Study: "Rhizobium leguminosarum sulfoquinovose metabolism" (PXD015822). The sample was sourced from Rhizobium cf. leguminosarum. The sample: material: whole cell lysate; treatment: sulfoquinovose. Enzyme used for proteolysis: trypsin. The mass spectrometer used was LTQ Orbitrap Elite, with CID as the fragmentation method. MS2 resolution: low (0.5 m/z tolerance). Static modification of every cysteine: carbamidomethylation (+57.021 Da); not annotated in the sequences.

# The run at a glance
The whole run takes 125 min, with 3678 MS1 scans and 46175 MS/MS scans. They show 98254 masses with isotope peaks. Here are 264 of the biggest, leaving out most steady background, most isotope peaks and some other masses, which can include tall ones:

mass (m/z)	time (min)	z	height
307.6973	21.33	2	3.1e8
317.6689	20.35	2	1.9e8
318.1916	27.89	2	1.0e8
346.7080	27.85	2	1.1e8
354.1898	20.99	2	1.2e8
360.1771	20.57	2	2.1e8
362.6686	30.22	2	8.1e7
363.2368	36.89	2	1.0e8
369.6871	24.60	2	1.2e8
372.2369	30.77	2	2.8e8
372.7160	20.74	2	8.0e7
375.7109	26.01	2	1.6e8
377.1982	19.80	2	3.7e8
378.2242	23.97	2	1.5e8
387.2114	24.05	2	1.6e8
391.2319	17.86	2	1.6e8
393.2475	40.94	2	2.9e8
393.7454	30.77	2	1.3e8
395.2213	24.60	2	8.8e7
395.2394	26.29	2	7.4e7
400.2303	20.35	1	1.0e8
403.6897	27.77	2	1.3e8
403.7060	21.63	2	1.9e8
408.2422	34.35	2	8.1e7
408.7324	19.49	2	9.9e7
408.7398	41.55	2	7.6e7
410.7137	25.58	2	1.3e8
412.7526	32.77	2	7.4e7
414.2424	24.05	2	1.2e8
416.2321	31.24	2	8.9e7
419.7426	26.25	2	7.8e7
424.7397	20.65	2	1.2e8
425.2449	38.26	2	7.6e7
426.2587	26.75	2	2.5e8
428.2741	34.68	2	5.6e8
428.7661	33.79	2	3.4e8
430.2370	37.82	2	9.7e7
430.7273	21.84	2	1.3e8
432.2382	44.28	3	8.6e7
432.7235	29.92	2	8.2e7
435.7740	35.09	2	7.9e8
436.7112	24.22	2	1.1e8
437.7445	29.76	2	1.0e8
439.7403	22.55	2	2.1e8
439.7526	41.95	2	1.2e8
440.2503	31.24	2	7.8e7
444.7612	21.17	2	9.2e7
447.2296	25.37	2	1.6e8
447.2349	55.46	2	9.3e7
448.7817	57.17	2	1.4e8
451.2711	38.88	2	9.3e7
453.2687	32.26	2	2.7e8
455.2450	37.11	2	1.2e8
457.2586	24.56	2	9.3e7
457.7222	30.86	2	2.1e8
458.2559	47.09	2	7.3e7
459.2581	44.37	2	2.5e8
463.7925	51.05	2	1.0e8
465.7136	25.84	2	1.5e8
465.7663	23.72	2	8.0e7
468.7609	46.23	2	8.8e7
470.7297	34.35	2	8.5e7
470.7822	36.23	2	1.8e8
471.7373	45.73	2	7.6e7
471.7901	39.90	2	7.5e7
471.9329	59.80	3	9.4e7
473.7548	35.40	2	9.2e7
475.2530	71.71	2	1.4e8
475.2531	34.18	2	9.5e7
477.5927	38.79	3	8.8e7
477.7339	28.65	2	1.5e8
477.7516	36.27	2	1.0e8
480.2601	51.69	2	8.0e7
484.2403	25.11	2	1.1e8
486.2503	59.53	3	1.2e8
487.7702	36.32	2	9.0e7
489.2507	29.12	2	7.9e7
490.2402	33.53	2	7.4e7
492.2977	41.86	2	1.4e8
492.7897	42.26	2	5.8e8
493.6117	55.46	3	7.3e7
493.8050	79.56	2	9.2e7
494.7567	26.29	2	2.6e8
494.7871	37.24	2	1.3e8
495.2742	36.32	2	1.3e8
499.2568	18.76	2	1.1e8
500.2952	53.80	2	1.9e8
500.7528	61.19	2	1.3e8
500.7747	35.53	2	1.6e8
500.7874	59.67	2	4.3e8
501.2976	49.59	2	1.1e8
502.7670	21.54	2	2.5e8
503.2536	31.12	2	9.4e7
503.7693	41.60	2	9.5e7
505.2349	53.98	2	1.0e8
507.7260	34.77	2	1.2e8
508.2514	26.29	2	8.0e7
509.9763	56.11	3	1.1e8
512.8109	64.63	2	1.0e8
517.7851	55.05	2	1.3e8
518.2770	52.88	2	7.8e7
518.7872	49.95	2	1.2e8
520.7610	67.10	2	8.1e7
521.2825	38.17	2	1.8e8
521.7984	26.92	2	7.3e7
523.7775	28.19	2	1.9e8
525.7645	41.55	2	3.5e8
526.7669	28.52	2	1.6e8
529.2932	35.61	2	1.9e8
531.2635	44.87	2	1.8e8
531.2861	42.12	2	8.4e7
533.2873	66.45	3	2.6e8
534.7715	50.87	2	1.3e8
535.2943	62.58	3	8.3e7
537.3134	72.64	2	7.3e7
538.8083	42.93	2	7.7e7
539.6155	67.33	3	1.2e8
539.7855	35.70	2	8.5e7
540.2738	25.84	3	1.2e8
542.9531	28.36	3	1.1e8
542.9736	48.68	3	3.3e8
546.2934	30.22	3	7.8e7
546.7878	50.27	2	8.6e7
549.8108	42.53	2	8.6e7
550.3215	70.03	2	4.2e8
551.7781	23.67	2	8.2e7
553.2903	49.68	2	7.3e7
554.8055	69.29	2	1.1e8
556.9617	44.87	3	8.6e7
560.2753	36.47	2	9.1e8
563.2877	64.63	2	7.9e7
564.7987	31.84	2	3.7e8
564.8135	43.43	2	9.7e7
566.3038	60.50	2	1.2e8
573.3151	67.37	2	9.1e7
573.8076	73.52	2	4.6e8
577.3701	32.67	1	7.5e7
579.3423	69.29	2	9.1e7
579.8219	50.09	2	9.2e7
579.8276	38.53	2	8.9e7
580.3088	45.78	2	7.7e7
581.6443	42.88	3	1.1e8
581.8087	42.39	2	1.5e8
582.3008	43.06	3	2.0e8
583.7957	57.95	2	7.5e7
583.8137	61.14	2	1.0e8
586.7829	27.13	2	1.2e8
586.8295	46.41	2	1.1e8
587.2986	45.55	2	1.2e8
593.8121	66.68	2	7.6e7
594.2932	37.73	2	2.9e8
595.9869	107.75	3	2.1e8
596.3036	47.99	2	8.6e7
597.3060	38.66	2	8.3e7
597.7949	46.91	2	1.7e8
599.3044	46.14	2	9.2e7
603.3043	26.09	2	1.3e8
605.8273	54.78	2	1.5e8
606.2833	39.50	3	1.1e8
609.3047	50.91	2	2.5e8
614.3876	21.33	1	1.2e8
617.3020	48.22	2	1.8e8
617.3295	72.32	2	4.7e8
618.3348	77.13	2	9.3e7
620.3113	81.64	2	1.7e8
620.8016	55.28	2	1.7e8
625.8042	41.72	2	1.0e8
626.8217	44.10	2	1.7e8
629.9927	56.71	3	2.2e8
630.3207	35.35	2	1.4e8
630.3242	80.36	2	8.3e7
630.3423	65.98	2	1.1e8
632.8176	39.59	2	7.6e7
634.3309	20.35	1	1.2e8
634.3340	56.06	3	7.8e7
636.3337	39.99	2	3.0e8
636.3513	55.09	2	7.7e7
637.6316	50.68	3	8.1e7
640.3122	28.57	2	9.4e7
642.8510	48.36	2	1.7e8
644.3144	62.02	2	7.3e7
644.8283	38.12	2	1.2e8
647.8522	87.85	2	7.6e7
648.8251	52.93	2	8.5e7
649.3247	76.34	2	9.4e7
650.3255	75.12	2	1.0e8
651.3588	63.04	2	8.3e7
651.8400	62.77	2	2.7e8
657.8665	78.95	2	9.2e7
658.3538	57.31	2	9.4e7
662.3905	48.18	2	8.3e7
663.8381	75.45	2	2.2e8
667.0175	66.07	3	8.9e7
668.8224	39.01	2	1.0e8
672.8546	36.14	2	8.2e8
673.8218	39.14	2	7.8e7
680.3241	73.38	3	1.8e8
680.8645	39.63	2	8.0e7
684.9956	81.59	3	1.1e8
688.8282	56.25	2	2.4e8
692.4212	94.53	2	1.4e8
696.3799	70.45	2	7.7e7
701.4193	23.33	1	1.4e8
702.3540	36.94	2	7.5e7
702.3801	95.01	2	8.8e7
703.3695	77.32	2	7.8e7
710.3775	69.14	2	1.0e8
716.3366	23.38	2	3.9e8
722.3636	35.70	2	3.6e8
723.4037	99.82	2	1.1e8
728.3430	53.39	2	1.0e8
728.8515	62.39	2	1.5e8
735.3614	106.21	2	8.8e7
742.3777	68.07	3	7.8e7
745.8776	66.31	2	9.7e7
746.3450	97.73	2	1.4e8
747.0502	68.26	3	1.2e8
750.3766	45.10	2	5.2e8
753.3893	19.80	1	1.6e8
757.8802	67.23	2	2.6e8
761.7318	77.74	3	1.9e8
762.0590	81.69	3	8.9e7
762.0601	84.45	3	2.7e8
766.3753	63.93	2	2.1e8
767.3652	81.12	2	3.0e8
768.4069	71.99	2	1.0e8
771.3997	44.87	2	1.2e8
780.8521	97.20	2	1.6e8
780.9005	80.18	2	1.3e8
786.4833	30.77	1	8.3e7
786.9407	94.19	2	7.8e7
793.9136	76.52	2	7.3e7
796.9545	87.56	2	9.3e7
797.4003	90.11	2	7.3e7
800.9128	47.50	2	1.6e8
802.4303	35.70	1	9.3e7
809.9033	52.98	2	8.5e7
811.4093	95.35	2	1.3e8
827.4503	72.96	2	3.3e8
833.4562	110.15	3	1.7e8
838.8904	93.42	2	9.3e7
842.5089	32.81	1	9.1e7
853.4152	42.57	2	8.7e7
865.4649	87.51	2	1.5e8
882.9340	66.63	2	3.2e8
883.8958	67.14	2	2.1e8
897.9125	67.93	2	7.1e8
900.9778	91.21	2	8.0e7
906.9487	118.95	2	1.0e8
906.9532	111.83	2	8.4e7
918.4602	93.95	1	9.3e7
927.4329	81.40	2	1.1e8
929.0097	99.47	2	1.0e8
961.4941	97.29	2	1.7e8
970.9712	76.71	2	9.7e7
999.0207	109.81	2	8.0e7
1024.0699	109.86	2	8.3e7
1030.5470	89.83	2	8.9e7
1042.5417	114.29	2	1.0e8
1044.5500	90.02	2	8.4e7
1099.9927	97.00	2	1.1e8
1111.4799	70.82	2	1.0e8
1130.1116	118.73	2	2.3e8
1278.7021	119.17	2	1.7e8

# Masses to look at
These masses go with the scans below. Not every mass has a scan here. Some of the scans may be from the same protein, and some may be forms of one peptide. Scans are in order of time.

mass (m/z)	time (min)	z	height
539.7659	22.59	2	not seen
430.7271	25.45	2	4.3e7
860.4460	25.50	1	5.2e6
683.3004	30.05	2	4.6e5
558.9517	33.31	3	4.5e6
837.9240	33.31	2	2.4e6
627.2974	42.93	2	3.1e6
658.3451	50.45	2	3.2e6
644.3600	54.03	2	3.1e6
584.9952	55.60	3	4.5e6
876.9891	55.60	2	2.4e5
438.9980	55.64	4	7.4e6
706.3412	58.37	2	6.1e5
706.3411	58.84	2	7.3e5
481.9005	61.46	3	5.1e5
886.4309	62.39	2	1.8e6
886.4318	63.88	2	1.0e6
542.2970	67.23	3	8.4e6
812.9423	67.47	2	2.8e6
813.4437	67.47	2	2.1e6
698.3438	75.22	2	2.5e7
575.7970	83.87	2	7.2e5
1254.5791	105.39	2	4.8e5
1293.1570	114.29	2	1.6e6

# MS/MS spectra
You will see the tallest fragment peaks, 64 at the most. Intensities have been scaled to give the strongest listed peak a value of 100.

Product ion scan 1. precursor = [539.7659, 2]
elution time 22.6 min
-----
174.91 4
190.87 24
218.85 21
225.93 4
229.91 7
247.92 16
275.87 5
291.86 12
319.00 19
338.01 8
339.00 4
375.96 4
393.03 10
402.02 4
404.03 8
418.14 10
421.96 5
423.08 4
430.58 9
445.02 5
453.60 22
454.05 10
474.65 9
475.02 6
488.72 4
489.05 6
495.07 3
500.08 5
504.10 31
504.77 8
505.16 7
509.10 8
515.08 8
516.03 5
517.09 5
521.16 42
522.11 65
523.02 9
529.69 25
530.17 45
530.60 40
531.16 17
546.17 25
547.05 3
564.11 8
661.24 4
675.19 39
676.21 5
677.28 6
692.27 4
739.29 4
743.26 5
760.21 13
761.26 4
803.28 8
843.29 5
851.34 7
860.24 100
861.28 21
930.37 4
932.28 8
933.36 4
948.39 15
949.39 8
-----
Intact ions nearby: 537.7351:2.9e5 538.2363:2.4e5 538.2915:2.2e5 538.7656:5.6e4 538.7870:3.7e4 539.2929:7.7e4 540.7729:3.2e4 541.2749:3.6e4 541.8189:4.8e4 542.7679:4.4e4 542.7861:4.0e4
Likeliest peptide: AFGQEGAVGDK 0.90
Source protein: Metalloprotease (A4U53_29875, A0A179BGA6, Rhizobium leguminosarum)
Interpreted peaks:
  190.87 a2+
  218.85 b2+
  247.92 a3+
  275.87 b3+
  319.00 y3+
  338.01 y7++
  393.03 y8-H2O++
  402.02 y8++
  404.03 b4+
  418.14 y4+
  430.58 y9++
  489.05 y5+
  504.10 y10++
  515.08 b5-H2O+
  530.60 precursor-H2O++
  546.17 y6+
  547.05 y6+ iso1
  661.24 b7+
  675.19 y7+
  676.21 y7+ iso1
  743.26 b8-NH3+
  760.21 b8+
  761.26 b8+ iso1
  803.28 y8+
  843.29 y9-NH3+
  860.24 y9+
  861.28 y9+ iso1
  932.28 b10+
  933.36 b10+ iso1

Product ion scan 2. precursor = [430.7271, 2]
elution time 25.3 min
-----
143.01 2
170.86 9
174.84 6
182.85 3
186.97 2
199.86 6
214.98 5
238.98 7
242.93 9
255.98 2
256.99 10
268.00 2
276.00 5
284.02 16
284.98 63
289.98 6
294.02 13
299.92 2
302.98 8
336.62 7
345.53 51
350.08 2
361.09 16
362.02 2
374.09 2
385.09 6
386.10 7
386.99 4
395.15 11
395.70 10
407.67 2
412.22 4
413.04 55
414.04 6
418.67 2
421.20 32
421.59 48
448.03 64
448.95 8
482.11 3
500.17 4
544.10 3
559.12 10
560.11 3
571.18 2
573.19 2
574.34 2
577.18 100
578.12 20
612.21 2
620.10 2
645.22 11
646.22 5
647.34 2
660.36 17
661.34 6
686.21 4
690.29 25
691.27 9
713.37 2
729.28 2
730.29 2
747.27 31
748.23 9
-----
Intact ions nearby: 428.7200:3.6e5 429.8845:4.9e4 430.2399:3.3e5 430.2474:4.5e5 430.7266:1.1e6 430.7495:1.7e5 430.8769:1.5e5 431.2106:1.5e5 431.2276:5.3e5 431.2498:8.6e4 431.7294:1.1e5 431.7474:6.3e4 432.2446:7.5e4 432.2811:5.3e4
Likeliest peptide: LGIESADR 0.99
Source protein: Trigger factor (tig, A0A2Z4Y9I1, Rhizobium leguminosarum)
Interpreted peaks:
  170.86 b2+
  174.84 y1+
  255.98 a3+
  284.02 b3+
  289.98 y2+
  345.53 y6++
  361.09 y3+
  362.02 y3+ iso1
  374.09 y7++
  385.09 a4+
  395.15 b4-H2O+
  413.04 b4+
  414.04 b4+ iso1
  421.59 precursor-H2O++
  448.03 y4+
  448.95 y4+ iso1
  482.11 b5-H2O+
  500.17 b5+
  559.12 y5-H2O+
  571.18 b6+
  577.18 y5+
  578.12 y5+ iso1
  686.21 b7+
  690.29 y6+
  691.27 y6+ iso1
  747.27 y7+
  748.23 y7+ iso1

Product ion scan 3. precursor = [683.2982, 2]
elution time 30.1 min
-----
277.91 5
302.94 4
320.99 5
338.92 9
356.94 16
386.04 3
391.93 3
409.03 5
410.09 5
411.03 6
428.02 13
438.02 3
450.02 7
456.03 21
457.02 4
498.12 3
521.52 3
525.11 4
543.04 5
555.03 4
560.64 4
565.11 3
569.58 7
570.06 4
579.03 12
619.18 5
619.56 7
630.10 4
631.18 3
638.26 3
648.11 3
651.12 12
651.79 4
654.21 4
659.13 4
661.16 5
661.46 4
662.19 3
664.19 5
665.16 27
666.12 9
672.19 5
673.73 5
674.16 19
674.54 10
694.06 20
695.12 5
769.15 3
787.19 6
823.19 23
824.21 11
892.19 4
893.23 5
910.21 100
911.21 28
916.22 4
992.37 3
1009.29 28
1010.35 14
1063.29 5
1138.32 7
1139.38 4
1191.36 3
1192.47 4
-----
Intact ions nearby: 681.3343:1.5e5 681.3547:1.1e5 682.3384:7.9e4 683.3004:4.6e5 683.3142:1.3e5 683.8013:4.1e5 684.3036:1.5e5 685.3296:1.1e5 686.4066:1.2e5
Likeliest peptide: AGVEVSEDEM[Oxidation]QR 0.99
Source protein: Trigger factor (tig, A0A2Z4Y9I1, Rhizobium leguminosarum)
Interpreted peaks:
  302.94 y2+
  338.92 b4-H2O+
  356.94 b4+
  428.02 a5+
  438.02 b5-H2O+
  450.02 y3+
  456.03 b5+
  457.02 b5+ iso1
  525.11 b6-H2O+
  543.04 b6+
  569.58 y9++
  579.03 y4+
  619.18 y10++
  654.21 b7-H2O+
  672.19 b7+
  674.16 precursor-H2O++
  694.06 y5+
  695.12 y5+ iso1
  769.15 b8-H2O+
  787.19 b8+
  823.19 y6+
  824.21 y6+ iso1
  892.19 y7-H2O+
  893.23 y7-NH3+
  910.21 y7+
  911.21 y7+ iso1
  916.22 b9+
  1009.29 y8+
  1010.35 y8+ iso1
  1063.29 b10+
  1138.32 y9+
  1139.38 y9+ iso1
  1191.36 b11+

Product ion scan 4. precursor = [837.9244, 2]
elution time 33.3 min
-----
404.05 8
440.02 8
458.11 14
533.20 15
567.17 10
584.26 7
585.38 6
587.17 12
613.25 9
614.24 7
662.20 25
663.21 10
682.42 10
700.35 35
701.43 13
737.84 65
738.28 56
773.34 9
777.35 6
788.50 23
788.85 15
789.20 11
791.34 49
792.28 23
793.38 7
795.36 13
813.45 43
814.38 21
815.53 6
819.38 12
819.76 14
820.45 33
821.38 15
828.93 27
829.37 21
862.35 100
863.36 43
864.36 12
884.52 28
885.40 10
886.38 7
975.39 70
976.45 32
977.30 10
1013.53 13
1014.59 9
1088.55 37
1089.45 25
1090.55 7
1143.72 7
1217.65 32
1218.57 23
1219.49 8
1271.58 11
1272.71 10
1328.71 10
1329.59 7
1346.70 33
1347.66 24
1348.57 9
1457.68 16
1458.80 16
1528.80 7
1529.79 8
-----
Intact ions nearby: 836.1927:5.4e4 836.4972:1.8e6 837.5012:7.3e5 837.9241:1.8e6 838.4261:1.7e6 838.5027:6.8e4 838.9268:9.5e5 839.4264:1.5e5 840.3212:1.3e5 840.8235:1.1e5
Likeliest peptide: VTKEELLAEEEGEAK 0.99
Source protein: Trigger factor (tig, A0A2Z4Y9I1, Rhizobium leguminosarum)
Interpreted peaks:
  404.05 y4+
  458.11 b4+
  533.20 y5+
  587.17 b5+
  662.20 y6+
  663.21 y6+ iso1
  682.42 b6-H2O+
  700.35 b6+
  701.43 b6+ iso1
  737.84 y13++
  773.34 y7-H2O+
  788.50 y14++
  791.34 y7+
  792.28 y7+ iso1
  795.36 b7-H2O+
  813.45 b7+
  814.38 b7+ iso1
  828.93 precursor-H2O++
  862.35 y8+
  863.36 y8+ iso1
  884.52 b8+
  885.40 b8+ iso1
  975.39 y9+
  976.45 y9+ iso1
  1013.53 b9+
  1014.59 b9+ iso1
  1088.55 y10+
  1089.45 y10+ iso1
  1217.65 y11+
  1218.57 y11+ iso1
  1271.58 b11+
  1272.71 b11+ iso1
  1328.71 b12+
  1346.70 y12+
  1347.66 y12+ iso1
  1457.68 b13+
  1458.80 b13+ iso1
  1528.80 b14+
  1529.79 b14+ iso1

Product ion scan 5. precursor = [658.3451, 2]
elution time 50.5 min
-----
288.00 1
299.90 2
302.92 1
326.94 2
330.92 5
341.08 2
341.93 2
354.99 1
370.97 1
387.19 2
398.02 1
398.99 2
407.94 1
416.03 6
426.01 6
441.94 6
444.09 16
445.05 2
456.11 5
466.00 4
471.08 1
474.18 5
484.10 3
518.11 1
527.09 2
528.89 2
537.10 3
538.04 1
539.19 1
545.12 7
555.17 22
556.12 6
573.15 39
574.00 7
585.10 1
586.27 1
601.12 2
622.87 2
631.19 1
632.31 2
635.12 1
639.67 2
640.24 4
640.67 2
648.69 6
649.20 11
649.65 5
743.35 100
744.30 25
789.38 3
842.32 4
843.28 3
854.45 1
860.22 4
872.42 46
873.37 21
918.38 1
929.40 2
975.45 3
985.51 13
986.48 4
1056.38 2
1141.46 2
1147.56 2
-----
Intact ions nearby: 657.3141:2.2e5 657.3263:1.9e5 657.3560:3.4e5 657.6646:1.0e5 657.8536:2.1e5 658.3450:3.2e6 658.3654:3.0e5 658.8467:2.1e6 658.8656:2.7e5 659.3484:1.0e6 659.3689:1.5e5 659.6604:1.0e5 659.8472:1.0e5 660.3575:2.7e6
Likeliest peptide: GSDALEPTASVLR 0.99
Source protein: Metalloprotease (A4U53_29875, A0A179BGA6, Rhizobium leguminosarum)
Interpreted peaks:
  330.92 b4+
  387.19 y3+
  416.03 a5+
  426.01 b5-H2O+
  444.09 b5+
  445.05 b5+ iso1
  456.11 y4-H2O+
  474.18 y4+
  555.17 b6-H2O+
  556.12 b6-H2O+ iso1
  573.15 b6+
  574.00 b6+ iso1
  649.20 precursor-H2O++
  743.35 y7+
  744.30 y7+ iso1
  842.32 b9+
  843.28 b9+ iso1
  872.42 y8+
  873.37 y8+ iso1
  929.40 b10+
  985.51 y9+
  986.48 y9+ iso1

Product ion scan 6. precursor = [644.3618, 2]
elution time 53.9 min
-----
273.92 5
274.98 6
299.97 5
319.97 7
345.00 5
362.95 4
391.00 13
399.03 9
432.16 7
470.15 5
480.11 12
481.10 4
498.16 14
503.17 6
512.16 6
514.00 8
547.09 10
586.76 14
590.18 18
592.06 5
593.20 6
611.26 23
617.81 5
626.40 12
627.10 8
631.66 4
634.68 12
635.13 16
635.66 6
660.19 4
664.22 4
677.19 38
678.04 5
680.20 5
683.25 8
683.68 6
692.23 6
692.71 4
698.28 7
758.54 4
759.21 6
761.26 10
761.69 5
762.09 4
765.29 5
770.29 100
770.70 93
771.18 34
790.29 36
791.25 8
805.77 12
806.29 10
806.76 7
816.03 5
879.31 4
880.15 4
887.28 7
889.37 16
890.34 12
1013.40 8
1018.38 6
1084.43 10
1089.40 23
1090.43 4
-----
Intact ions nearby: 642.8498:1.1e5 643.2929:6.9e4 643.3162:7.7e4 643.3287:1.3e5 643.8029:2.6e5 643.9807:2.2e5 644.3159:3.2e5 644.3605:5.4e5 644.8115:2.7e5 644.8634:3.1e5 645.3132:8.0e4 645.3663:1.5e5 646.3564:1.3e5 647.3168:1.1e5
Likeliest peptide: VVAEVLSSDIAGK 0.99
Source protein: Metalloprotease (A4U53_29875, A0A179BGA6, Rhizobium leguminosarum)
Interpreted peaks:
  274.98 y3+
  399.03 b4+
  470.15 a5+
  480.11 b5-H2O+
  498.16 b5+
  503.17 y5+
  590.18 y6+
  593.20 b6-H2O+
  611.26 b6+
  635.13 precursor-H2O++
  660.19 y7-NH3+
  677.19 y7+
  678.04 y7+ iso1
  680.20 b7-H2O+
  698.28 b7+
  790.29 y8+
  791.25 y8+ iso1
  889.37 y9+
  1013.40 b10+
  1018.38 y10+
  1084.43 b11+
  1089.40 y11+
  1090.43 y11+ iso1

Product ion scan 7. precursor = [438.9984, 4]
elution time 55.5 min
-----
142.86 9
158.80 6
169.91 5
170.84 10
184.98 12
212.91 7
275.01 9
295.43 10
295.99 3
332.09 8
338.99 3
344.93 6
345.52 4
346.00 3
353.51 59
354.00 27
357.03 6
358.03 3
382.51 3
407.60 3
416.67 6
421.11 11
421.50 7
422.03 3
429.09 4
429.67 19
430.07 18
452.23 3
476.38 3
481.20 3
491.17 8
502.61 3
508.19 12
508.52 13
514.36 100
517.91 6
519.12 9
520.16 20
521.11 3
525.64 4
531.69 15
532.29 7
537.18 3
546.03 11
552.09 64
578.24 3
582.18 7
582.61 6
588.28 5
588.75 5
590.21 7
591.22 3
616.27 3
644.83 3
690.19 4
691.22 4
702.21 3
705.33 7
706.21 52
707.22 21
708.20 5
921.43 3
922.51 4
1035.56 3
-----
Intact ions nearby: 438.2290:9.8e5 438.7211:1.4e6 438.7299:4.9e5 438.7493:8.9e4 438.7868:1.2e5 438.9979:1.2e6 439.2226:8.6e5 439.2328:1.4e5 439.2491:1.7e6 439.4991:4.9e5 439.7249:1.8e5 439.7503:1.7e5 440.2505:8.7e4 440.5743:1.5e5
Likeliest peptide: VIDHLLTEIEVTDKK 0.99
Source protein: Trigger factor (tig, A0A2Z4Y9I1, Rhizobium leguminosarum)
Interpreted peaks:
  184.98 a2+
  275.01 y2+
  491.17 y4+
  514.36 y13+++
  517.91 b9++
  531.69 y9++
  552.09 y14+++
  578.24 b5+
  588.28 y10++
  590.21 y5+
  591.22 y5+ iso1
  644.83 y11++
  921.43 b8+

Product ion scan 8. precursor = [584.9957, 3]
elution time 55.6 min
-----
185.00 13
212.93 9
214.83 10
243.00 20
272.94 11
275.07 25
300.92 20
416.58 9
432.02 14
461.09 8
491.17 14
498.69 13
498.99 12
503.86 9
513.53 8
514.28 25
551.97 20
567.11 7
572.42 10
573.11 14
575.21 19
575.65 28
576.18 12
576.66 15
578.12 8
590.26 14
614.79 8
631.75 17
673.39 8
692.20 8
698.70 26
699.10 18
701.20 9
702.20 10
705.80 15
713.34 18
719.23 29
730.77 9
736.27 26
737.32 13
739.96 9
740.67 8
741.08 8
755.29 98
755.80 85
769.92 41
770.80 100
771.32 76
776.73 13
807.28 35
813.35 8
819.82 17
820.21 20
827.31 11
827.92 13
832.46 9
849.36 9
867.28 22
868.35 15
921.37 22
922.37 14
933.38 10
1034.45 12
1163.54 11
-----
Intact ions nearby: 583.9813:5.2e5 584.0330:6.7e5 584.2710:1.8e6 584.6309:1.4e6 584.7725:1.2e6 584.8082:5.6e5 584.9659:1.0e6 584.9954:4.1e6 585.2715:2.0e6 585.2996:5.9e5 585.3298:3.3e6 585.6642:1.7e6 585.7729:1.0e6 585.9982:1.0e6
Same neutral mass as scan 7, at another charge and at about the same time. Recurring here: scan 7's b5+, b8+, y2+, y4+ and y5+.
Likeliest peptide: VIDHLLTEIEVTDKK 0.99
Source protein: Trigger factor (tig, A0A2Z4Y9I1, Rhizobium leguminosarum)
Interpreted peaks:
  185.00 a2+
  212.93 b2+
  275.07 y2+
  416.58 y7++
  461.09 b8++
  491.17 y4+
  578.12 b5+
  590.26 y5+
  631.75 b11++
  701.20 y6-H2O+
  702.20 y6-NH3+
  713.34 y12++
  719.23 y6+
  739.96 b13++
  770.80 y13++
  827.31 y14++
  832.46 y7+
  921.37 b8+
  922.37 b8+ iso1
  1034.45 b9+
  1163.54 b10+

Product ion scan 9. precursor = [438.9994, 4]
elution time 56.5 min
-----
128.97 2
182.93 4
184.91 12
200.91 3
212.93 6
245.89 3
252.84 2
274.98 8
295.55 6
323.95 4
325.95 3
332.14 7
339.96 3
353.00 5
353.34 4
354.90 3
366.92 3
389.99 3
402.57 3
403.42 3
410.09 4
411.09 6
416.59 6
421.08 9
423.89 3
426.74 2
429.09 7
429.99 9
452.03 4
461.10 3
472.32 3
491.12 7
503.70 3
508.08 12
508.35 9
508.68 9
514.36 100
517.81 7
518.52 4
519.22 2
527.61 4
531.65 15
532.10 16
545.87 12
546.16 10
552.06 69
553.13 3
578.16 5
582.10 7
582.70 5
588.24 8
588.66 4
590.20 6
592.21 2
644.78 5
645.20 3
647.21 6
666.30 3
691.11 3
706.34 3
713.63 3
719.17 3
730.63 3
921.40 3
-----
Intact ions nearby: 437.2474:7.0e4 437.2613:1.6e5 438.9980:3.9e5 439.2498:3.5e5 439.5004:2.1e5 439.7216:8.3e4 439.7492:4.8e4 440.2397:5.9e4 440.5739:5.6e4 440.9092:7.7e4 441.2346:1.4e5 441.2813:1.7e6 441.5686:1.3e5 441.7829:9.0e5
Same neutral mass as scan 8, in a different charge state. Shared peaks include scan 8's b5+, b8+, b8++, y2+, y4+, y5+, y6+ and y7++.
Likeliest peptide: VIDHLLTEIEVTDKK 0.99
Source protein: Trigger factor (tig, A0A2Z4Y9I1, Rhizobium leguminosarum)
Interpreted peaks:
  184.91 a2+
  212.93 b2+
  274.98 y2+
  389.99 y3+
  416.59 y7++
  461.10 b8++
  491.12 y4+
  514.36 y13+++
  517.81 b9++
  532.10 y9++
  545.87 y14-H2O+++
  552.06 y14+++
  578.16 b5+
  588.24 y10++
  590.20 y5+
  644.78 y11++
  719.17 y6+
  921.40 b8+

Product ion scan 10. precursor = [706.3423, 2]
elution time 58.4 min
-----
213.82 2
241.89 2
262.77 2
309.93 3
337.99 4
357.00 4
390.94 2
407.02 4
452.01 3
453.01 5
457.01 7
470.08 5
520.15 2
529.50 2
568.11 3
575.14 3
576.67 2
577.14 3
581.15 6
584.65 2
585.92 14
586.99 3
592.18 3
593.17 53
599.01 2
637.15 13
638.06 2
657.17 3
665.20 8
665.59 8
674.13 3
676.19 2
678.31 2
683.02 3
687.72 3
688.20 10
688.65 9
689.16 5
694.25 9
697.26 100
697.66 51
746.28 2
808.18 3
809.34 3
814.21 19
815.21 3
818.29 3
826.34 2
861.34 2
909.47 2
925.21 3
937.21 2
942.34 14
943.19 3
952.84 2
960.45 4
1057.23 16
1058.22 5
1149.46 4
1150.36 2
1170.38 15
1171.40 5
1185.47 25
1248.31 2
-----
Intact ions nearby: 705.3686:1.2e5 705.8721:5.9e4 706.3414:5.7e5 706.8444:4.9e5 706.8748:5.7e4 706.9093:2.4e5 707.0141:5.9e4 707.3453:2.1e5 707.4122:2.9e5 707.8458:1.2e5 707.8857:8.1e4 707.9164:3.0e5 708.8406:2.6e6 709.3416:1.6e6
Likeliest peptide: QILDQLDEM[Oxidation]YK 0.99
Source protein: Trigger factor (tig, A0A2Z4Y9I1, Rhizobium leguminosarum)
Interpreted peaks:
  241.89 b2+
  309.93 y2+
  337.99 b3-NH3+
  452.01 b4-H2O+
  453.01 b4-NH3+
  457.01 y3+
  470.08 b4+
  568.11 y4-H2O+
  581.15 b5-NH3+
  585.92 y4+ or y9++
  683.02 y5-H2O+
  694.25 b6-NH3+
  697.26 precursor-H2O++
  808.18 b7-H2O+
  809.34 b7-NH3+
  814.21 y6+
  815.21 y6+ iso1
  826.34 b7+
  925.21 y7-NH3+
  937.21 b8-H2O+
  942.34 y7+
  943.19 y7+ iso1
  1057.23 y8+
  1058.22 y8+ iso1
  1170.38 y9+
  1171.40 y9+ iso1
  1248.31 b10-NH3+

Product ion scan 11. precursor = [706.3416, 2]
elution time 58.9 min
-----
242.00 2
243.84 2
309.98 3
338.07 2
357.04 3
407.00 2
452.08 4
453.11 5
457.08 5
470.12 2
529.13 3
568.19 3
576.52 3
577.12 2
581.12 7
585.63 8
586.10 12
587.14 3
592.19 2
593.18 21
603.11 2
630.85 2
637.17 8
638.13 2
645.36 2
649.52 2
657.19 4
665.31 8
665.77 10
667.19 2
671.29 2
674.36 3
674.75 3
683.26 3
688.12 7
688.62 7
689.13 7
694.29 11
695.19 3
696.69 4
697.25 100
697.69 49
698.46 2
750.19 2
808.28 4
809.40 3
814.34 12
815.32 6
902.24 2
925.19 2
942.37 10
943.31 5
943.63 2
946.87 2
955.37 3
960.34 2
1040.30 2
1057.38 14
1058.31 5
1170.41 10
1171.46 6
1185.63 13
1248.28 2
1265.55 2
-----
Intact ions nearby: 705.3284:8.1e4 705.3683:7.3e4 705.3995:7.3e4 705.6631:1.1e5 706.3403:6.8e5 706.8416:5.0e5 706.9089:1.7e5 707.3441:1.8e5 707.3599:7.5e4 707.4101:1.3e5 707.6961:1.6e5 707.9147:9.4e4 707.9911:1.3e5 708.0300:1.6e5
Same precursor as scan 10. Shared peaks include scan 10's y2+, y3+, y6+, y7+, y8+ and y9+.
Likeliest peptide: QILDQLDEM[Oxidation]YK 0.99
Source protein: Trigger factor (tig, A0A2Z4Y9I1, Rhizobium leguminosarum)
Interpreted peaks:
  309.98 y2+
  338.07 b3-NH3+
  452.08 b4-H2O+
  453.11 b4-NH3+
  457.08 y3+
  529.13 y8++
  568.19 y4-H2O+
  581.12 b5-NH3+
  586.10 y4+
  587.14 y4+ iso1
  694.29 b6-NH3+
  695.19 b6-NH3+ iso1
  697.25 precursor-H2O++
  808.28 b7-H2O+
  814.34 y6+
  815.32 y6+ iso1
  942.37 y7+
  943.31 y7+ iso1
  955.37 b8+
  1057.38 y8+
  1058.31 y8+ iso1
  1170.41 y9+
  1171.46 y9+ iso1

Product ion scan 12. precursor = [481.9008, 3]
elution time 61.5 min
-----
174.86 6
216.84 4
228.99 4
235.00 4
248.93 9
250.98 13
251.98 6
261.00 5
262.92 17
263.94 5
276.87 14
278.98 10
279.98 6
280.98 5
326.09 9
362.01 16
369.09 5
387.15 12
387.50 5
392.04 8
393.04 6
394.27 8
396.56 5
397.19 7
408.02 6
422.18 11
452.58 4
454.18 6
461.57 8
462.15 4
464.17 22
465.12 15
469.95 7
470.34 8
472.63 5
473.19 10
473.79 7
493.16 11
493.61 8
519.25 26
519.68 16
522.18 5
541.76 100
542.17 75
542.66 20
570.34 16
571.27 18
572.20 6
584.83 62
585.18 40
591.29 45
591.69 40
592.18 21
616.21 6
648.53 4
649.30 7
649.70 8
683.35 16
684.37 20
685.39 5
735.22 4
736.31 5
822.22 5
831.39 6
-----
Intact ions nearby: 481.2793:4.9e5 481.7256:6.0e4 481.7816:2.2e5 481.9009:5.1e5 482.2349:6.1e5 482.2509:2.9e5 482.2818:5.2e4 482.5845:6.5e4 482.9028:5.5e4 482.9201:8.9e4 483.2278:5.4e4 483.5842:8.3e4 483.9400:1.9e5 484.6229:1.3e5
Likeliest peptide: FDVPPDFHIDNK 0.90
Source protein: Metalloprotease (A4U53_29875, A0A179BGA6, Rhizobium leguminosarum)
Interpreted peaks:
  262.92 b2+
  362.01 b3+ or y9+++
  387.15 y6++
  493.16 y8++
  541.76 y9++
  591.29 y10++

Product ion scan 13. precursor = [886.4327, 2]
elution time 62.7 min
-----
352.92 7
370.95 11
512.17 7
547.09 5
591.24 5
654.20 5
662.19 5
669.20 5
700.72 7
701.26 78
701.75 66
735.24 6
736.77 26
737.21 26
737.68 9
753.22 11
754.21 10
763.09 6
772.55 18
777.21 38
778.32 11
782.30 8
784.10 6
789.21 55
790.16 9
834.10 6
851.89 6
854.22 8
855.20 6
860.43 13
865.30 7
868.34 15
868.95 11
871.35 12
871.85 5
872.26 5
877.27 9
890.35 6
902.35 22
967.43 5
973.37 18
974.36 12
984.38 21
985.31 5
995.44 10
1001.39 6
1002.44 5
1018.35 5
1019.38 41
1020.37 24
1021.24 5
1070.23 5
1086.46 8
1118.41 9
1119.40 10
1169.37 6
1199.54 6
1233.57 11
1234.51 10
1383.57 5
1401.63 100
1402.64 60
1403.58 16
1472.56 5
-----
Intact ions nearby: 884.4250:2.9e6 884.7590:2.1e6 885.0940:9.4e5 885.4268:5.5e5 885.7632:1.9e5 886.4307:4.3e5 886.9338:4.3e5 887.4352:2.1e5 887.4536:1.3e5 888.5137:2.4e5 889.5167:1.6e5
Likeliest peptide: EVAAPADVEIN[Deamidated]DELASK 0.98
Source protein: Trigger factor (tig, A0A2Z4Y9I1, Rhizobium leguminosarum)
Interpreted peaks:
  352.92 b4-H2O+
  370.95 b4+
  547.09 y5+
  654.20 b7+
  662.19 y6+
  701.26 y13++
  735.24 b8-H2O+
  736.77 y14++
  753.22 b8+
  772.55 y15++
  777.21 y7+
  778.32 y7+ iso1
  854.22 a9+
  877.27 precursor-H2O++
  890.35 y8+
  967.43 a10+
  995.44 b10+
  1001.39 y9-H2O+
  1019.38 y9+
  1020.37 y9+ iso1
  1118.41 y10+
  1233.57 y11+
  1234.51 y11+ iso1
  1383.57 y13-H2O+
  1401.63 y13+
  1402.64 y13+ iso1
  1472.56 y14+

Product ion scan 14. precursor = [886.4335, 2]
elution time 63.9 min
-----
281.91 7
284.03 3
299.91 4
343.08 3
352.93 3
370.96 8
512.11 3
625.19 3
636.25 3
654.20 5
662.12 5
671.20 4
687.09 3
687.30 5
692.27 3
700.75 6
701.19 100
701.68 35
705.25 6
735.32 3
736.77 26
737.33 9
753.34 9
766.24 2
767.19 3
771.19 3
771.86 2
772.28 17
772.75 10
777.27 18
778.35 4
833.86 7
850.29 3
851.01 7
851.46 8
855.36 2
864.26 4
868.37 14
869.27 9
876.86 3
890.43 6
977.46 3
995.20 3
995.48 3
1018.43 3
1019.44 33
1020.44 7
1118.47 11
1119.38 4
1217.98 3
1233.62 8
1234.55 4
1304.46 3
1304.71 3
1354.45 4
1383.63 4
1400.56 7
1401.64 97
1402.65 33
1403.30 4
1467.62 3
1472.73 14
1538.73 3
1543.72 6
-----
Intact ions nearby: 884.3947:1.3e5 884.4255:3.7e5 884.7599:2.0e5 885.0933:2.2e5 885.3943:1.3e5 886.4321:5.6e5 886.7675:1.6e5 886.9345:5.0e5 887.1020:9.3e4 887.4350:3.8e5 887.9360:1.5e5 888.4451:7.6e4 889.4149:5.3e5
Same precursor as scan 13. The peaks in common include that scan's y9+, y10+, y11+, y13+, y13++, y14+, y14++ and y15++.
Likeliest peptide: EVAAPADVEIN[Deamidated]DELASK 0.98
Source protein: Trigger factor (tig, A0A2Z4Y9I1, Rhizobium leguminosarum)
Interpreted peaks:
  343.08 a4+
  636.25 b7-H2O+
  654.20 b7+
  701.19 y13++
  735.32 b8-H2O+
  736.77 y14++
  753.34 b8+
  772.28 y15++
  777.27 y7+
  778.35 y7+ iso1
  890.43 y8+
  977.46 b10-H2O+
  995.48 b10+
  1019.44 y9+
  1020.44 y9+ iso1
  1118.47 y10+
  1119.38 y10+ iso1
  1233.62 y11+
  1234.55 y11+ iso1
  1304.71 y12+
  1354.45 b13+
  1383.63 y13-H2O+
  1401.64 y13+
  1402.65 y13+ iso1
  1467.62 b14+
  1472.73 y14+
  1538.73 b15+
  1543.72 y15+

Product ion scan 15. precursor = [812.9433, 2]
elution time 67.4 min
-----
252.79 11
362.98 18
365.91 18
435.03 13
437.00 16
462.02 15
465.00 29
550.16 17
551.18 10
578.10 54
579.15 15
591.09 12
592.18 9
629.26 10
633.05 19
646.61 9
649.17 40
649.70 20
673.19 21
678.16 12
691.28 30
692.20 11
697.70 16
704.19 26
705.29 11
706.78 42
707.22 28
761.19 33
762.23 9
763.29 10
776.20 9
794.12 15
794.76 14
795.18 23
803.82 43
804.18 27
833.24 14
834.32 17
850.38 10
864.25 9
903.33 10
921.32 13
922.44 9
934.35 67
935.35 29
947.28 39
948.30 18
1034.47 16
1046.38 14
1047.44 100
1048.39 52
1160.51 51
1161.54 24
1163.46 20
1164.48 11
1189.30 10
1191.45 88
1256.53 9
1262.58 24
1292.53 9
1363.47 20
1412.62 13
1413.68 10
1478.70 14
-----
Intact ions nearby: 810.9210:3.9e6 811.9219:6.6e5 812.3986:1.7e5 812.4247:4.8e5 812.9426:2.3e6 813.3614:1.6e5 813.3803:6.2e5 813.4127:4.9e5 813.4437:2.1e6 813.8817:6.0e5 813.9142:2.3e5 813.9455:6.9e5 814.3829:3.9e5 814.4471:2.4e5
Compared with scan 7, the neutral mass is about 128.09 Da lighter. Recurring here: that scan's b5+ and b8+. Shifted by that mass: scan 7's y4+ to 362.98 (y3+ here), y5+ to 462.02 (y4+ here).
Likeliest peptide: VIDHLLTEIEVTDK 0.99
Source protein: Trigger factor (tig, A0A2Z4Y9I1, Rhizobium leguminosarum)
Interpreted peaks:
  362.98 y3+
  462.02 y4+
  465.00 b4+
  550.16 a5+
  578.10 b5+
  579.15 b5+ iso1
  591.09 y5+
  649.17 y11++
  673.19 b6-H2O+
  691.28 b6+
  692.20 b6+ iso1
  704.19 y6+
  705.29 y6+ iso1
  706.78 y12++
  763.29 y13++
  803.82 precursor-H2O++
  833.24 y7+
  903.33 b8-H2O+
  921.32 b8+
  922.44 b8+ iso1
  934.35 y8+
  935.35 y8+ iso1
  1034.47 b9+
  1047.44 y9+
  1048.39 y9+ iso1
  1160.51 y10+
  1161.54 y10+ iso1
  1163.46 b10+
  1164.48 b10+ iso1
  1262.58 b11+
  1363.47 b12+
  1412.62 y12+
  1413.68 y12+ iso1
  1478.70 b13+

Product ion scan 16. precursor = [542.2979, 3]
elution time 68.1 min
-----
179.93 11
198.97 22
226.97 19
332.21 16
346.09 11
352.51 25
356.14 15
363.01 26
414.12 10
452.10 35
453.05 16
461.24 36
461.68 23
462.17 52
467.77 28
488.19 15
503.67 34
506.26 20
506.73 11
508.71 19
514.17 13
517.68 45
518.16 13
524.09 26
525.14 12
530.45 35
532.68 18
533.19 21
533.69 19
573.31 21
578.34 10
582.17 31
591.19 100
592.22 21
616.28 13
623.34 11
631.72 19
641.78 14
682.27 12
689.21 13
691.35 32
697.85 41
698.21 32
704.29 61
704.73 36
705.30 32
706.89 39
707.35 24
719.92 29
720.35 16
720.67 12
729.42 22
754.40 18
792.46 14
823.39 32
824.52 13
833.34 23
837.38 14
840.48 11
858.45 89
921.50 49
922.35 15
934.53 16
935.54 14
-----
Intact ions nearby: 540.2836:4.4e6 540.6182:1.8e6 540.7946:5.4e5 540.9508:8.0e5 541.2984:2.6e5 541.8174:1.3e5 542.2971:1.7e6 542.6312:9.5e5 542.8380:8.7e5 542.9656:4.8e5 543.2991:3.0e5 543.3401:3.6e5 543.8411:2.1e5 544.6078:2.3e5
The same neutral mass as scan 15, at another charge. Shared peaks include scan 15's b8+, y3+, y4+, y5+, y6+, y7+, y8+ and y12++.
Likeliest peptide: VIDHLLTEIEVTDK 0.99
Source protein: Trigger factor (tig, A0A2Z4Y9I1, Rhizobium leguminosarum)
Interpreted peaks:
  346.09 y3-NH3+ or b6++
  363.01 y3+
  461.24 b8++
  462.17 y4+
  467.77 y8++
  508.71 b9-H2O++
  517.68 b9++
  578.34 b5+
  582.17 b10++
  591.19 y5+
  592.22 y5+ iso1
  631.72 b11++
  682.27 b12++
  691.35 b6+
  704.29 y6+
  706.89 y12++
  792.46 b7+
  833.34 y7+
  921.50 b8+
  922.35 b8+ iso1
  934.53 y8+

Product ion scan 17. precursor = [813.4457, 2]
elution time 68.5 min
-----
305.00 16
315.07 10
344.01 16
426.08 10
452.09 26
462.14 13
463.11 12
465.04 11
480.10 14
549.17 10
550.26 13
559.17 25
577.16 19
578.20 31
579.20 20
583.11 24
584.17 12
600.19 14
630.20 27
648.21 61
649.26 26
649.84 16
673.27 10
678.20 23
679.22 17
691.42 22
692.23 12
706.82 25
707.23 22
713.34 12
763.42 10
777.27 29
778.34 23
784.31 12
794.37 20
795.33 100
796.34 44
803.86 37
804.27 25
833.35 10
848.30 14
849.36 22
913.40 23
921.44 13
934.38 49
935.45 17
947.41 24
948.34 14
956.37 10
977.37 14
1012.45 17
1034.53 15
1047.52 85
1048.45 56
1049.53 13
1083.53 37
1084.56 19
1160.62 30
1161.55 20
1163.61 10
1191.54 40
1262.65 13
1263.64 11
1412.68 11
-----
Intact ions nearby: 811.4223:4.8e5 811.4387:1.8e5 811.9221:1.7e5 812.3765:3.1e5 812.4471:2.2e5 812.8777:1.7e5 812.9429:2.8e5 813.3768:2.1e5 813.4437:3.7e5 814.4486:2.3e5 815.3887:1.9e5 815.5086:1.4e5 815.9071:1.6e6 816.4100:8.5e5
Likeliest peptide: VIDHLLTEIEVTDK with an M+1 precursor 0.99
Source protein: Trigger factor (tig, A0A2Z4Y9I1, Rhizobium leguminosarum)
Interpreted peaks:
  462.14 y4+
  550.26 a5+
  578.20 b5+
  691.42 b6+
  692.23 b6+ iso1
  706.82 y12++
  763.42 y13++
  803.86 precursor-H2O++
  833.35 y7+
  921.44 b8+
  934.38 y8+
  935.45 y8+ iso1
  1034.53 b9+
  1047.52 y9+
  1048.45 y9+ iso1
  1160.62 y10+
  1161.55 y10+ iso1
  1163.61 b10+
  1262.65 b11+
  1263.64 b11+ iso1
  1412.68 y12+

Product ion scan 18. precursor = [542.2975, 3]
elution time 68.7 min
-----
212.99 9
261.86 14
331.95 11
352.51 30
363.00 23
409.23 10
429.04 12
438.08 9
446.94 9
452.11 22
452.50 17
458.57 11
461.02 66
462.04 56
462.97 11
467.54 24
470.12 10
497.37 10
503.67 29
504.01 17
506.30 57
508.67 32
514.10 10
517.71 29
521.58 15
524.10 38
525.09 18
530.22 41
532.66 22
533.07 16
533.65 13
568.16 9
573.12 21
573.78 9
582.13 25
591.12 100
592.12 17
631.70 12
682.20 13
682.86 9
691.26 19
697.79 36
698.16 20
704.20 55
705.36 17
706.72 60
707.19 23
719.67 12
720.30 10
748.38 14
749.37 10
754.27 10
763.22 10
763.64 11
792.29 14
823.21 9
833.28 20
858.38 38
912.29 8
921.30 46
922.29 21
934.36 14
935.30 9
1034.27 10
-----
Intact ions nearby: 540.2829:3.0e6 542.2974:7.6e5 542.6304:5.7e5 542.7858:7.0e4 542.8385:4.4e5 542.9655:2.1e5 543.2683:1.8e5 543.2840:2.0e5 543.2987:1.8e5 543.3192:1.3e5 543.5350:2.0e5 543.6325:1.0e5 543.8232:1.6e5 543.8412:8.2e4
Same precursor as scan 16. The peaks in common include that scan's b12++, y3+, y5+, y6+, y7+, y8+, y8++ and y12++.
Likeliest peptide: VIDHLLTEIEVTDK 0.99
Source protein: Trigger factor (tig, A0A2Z4Y9I1, Rhizobium leguminosarum)
Interpreted peaks:
  212.99 b2+
  261.86 y2+
  352.51 y6++
  363.00 y3+
  452.11 b8-H2O++
  461.02 b8++
  467.54 y8++
  508.67 b9-H2O++
  517.71 b9++
  524.10 y9++
  573.12 y5-H2O+ or b10-H2O++
  582.13 b10++
  591.12 y5+
  592.12 y5+ iso1
  631.70 b11++
  682.20 b12++
  691.26 b6+
  704.20 y6+
  705.36 y6+ iso1
  706.72 y12++
  763.22 y13++
  792.29 b7+
  833.28 y7+
  921.30 b8+
  922.29 b8+ iso1
  934.36 y8+
  935.30 y8+ iso1

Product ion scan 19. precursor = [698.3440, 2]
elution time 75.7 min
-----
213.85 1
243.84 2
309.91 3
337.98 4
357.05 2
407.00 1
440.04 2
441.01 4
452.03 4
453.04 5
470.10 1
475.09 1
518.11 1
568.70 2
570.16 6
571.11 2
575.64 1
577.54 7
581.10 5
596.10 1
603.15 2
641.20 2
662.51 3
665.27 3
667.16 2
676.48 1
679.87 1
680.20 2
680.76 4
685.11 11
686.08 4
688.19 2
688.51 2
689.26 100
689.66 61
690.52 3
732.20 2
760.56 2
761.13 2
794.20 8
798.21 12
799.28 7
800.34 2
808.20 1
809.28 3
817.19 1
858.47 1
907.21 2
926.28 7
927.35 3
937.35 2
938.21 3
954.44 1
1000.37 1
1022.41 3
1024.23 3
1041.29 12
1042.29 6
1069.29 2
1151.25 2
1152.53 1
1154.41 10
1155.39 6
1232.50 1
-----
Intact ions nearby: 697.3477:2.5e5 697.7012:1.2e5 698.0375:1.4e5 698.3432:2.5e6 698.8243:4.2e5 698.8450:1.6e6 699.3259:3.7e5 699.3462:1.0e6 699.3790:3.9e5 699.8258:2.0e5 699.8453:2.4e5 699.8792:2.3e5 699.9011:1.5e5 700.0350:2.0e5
Relative to scan 11, this peptide measures about 16.00 Da lighter. The peaks in common include that scan's y2+. Moved by the same mass: that scan's y3+ to 441.01, y4+ to 570.16, y6+ to 798.21, y7+ to 926.28, y8+ to 1041.29.
Likeliest peptide: QILDQLDEMYK 0.99
Source protein: Trigger factor (tig, A0A2Z4Y9I1, Rhizobium leguminosarum)
Interpreted peaks:
  309.91 y2+
  337.98 b3-NH3+
  441.01 y3+
  452.03 b4-H2O+
  453.04 b4-NH3+
  570.16 y4+
  571.11 y4+ iso1
  577.54 y9++
  581.10 b5-NH3+
  685.11 y5+
  686.08 y5+ iso1
  689.26 precursor-H2O++
  798.21 y6+
  799.28 y6+ iso1
  809.28 b7-NH3+
  926.28 y7+
  938.21 b8-NH3+
  1024.23 y8-NH3+
  1041.29 y8+
  1042.29 y8+ iso1
  1154.41 y9+
  1155.39 y9+ iso1

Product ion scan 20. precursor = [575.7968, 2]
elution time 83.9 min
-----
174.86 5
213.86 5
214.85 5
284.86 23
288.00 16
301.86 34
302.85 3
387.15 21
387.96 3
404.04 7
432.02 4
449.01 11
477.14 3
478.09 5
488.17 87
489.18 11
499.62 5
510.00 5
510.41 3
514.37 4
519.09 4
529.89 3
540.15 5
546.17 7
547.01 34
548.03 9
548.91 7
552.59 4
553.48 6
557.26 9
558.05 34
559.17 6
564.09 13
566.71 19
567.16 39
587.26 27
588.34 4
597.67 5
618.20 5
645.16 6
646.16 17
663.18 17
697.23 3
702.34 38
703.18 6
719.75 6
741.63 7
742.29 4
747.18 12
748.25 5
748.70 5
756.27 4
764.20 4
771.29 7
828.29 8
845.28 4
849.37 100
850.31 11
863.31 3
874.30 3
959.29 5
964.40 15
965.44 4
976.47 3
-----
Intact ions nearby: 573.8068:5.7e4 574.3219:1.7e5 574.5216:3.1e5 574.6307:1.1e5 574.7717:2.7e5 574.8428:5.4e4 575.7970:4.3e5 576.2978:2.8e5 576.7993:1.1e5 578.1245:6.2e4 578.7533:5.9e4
Likeliest peptide: WDFDVTVIR 0.99
Source protein: Metalloprotease (A4U53_29875, A0A179BGA6, Rhizobium leguminosarum)
Interpreted peaks:
  174.86 y1+
  288.00 y2+
  301.86 b2+
  387.15 y3+
  387.96 y3+ iso1
  449.01 b3+
  488.17 y4+
  489.18 y4+ iso1
  546.17 b4-H2O+
  564.09 b4+
  567.16 precursor-H2O++
  587.26 y5+
  588.34 y5+ iso1
  645.16 b5-H2O+
  646.16 b5-NH3+
  663.18 b5+
  702.34 y6+
  703.18 y6+ iso1
  747.18 b6-NH3+
  748.25 b6-NH3+ iso1
  764.20 b6+
  845.28 b7-H2O+
  849.37 y7+
  850.31 y7+ iso1
  863.31 b7+
  964.40 y8+
  965.44 y8+ iso1
  976.47 b8+

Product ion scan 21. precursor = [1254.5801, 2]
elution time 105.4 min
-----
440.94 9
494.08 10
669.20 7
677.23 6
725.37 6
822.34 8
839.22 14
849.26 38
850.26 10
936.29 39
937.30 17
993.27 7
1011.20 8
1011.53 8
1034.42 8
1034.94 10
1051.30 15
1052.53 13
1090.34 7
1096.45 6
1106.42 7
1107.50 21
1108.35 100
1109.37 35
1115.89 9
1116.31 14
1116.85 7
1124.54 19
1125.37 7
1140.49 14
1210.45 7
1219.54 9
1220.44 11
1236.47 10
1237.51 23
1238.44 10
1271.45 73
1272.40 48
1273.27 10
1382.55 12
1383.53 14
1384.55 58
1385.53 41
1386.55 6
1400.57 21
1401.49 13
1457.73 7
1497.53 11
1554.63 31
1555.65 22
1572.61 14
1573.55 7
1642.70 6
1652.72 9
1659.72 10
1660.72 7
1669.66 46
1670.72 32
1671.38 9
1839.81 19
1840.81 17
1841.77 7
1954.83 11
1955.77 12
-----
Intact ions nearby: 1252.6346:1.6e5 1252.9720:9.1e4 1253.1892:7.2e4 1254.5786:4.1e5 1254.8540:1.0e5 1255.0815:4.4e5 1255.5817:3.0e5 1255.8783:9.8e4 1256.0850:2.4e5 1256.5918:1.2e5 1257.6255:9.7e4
Likeliest peptide: NYYLDGIDGLLYGDSPEEGYVR 0.99
Source protein: Metalloprotease (A4U53_29875, A0A179BGA6, Rhizobium leguminosarum)
Interpreted peaks:
  440.94 b3+
  494.08 y4+
  669.20 b5+
  822.34 b7-NH3+
  839.22 b7+
  849.26 y7+
  850.26 y7+ iso1
  936.29 y8+
  993.27 b9-H2O+
  1011.53 b9+
  1034.94 y19++
  1051.30 y9+
  1090.34 y10-H2O+
  1096.45 a10+
  1106.42 b10-H2O+
  1108.35 y10+
  1109.37 y10+ iso1
  1115.89 y20++
  1124.54 b10+
  1125.37 b10+ iso1
  1219.54 b11-H2O+
  1220.44 b11-NH3+
  1237.51 b11+
  1238.44 b11+ iso1
  1271.45 y11+
  1272.40 y11+ iso1
  1382.55 b12-H2O+
  1383.53 b12-NH3+
  1384.55 y12+
  1385.53 y12+ iso1
  1400.57 b12+
  1401.49 b12+ iso1
  1457.73 b13+
  1497.53 y13+
  1554.63 y14+
  1555.65 y14+ iso1
  1572.61 b14+
  1573.55 b14+ iso1
  1642.70 b15-NH3+
  1652.72 y15-NH3+
  1659.72 b15+
  1660.72 b15+ iso1
  1669.66 y15+
  1670.72 y15+ iso1
  1839.81 y17+
  1840.81 y17+ iso1
  1954.83 y18+
  1955.77 y18+ iso1

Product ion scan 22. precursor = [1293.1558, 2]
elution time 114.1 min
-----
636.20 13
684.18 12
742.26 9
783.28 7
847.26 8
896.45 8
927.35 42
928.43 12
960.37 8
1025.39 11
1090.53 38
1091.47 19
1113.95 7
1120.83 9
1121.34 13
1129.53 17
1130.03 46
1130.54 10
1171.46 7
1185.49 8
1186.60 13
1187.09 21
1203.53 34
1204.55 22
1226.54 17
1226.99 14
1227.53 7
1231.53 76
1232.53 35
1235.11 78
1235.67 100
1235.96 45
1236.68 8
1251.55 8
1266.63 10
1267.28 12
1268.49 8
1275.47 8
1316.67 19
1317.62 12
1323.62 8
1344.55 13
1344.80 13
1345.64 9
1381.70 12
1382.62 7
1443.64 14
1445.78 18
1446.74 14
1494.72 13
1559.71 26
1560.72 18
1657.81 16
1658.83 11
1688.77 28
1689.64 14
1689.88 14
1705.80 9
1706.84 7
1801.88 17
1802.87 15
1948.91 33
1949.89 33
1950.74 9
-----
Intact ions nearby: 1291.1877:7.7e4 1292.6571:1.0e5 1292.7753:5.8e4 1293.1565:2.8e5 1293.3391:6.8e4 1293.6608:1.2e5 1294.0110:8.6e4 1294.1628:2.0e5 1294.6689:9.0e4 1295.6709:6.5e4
Likeliest peptide: not identified

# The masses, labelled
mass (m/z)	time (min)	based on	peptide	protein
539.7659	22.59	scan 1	AFGQEGAVGDK	Metalloprotease (A0A179BGA6)
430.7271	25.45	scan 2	LGIESADR	tig
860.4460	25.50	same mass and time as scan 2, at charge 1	LGIESADR	tig
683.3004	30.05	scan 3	AGVEVSEDEM[Oxidation]QR	tig
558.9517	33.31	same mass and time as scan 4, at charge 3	VTKEELLAEEEGEAK	tig
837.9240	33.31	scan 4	VTKEELLAEEEGEAK	tig
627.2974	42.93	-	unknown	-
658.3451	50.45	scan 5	GSDALEPTASVLR	Metalloprotease (A0A179BGA6)
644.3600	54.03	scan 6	VVAEVLSSDIAGK	Metalloprotease (A0A179BGA6)
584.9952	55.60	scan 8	VIDHLLTEIEVTDKK	tig
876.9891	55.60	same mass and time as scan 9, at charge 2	VIDHLLTEIEVTDKK	tig
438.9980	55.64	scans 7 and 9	VIDHLLTEIEVTDKK	tig
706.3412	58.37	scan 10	QILDQLDEM[Oxidation]YK	tig
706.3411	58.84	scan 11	QILDQLDEM[Oxidation]YK	tig
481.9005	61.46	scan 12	FDVPPDFHIDNK	Metalloprotease (A0A179BGA6)
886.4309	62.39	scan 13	EVAAPADVEIN[Deamidated]DELASK	tig
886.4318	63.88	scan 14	EVAAPADVEIN[Deamidated]DELASK	tig
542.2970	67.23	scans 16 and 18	VIDHLLTEIEVTDK	tig
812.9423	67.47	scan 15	VIDHLLTEIEVTDK	tig
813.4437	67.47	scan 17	VIDHLLTEIEVTDK with an M+1 precursor	tig
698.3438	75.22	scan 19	QILDQLDEMYK	tig
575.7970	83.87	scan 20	WDFDVTVIR	Metalloprotease (A0A179BGA6)
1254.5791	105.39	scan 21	NYYLDGIDGLLYGDSPEEGYVR	Metalloprotease (A0A179BGA6)
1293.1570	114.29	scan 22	unknown	-

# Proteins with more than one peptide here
- Scans 1, 5, 6, 12, 20 and 21: 6 peptides of Metalloprotease (A4U53_29875, A0A179BGA6, Rhizobium leguminosarum). These scans cover residues 190-202, 287-297, 300-321, 334-345, 409-417 and 432-444 of its 514 residues.
- Scans 2, 3, 4, 7, 8, 9, 10, 11, 13, 14, 15, 16, 17, 18 and 19: 7 peptides of Trigger factor (tig, A0A2Z4Y9I1, Rhizobium leguminosarum). These scans cover residues 247-271, 295-305, 370-381 and 420-449 of its 494 residues.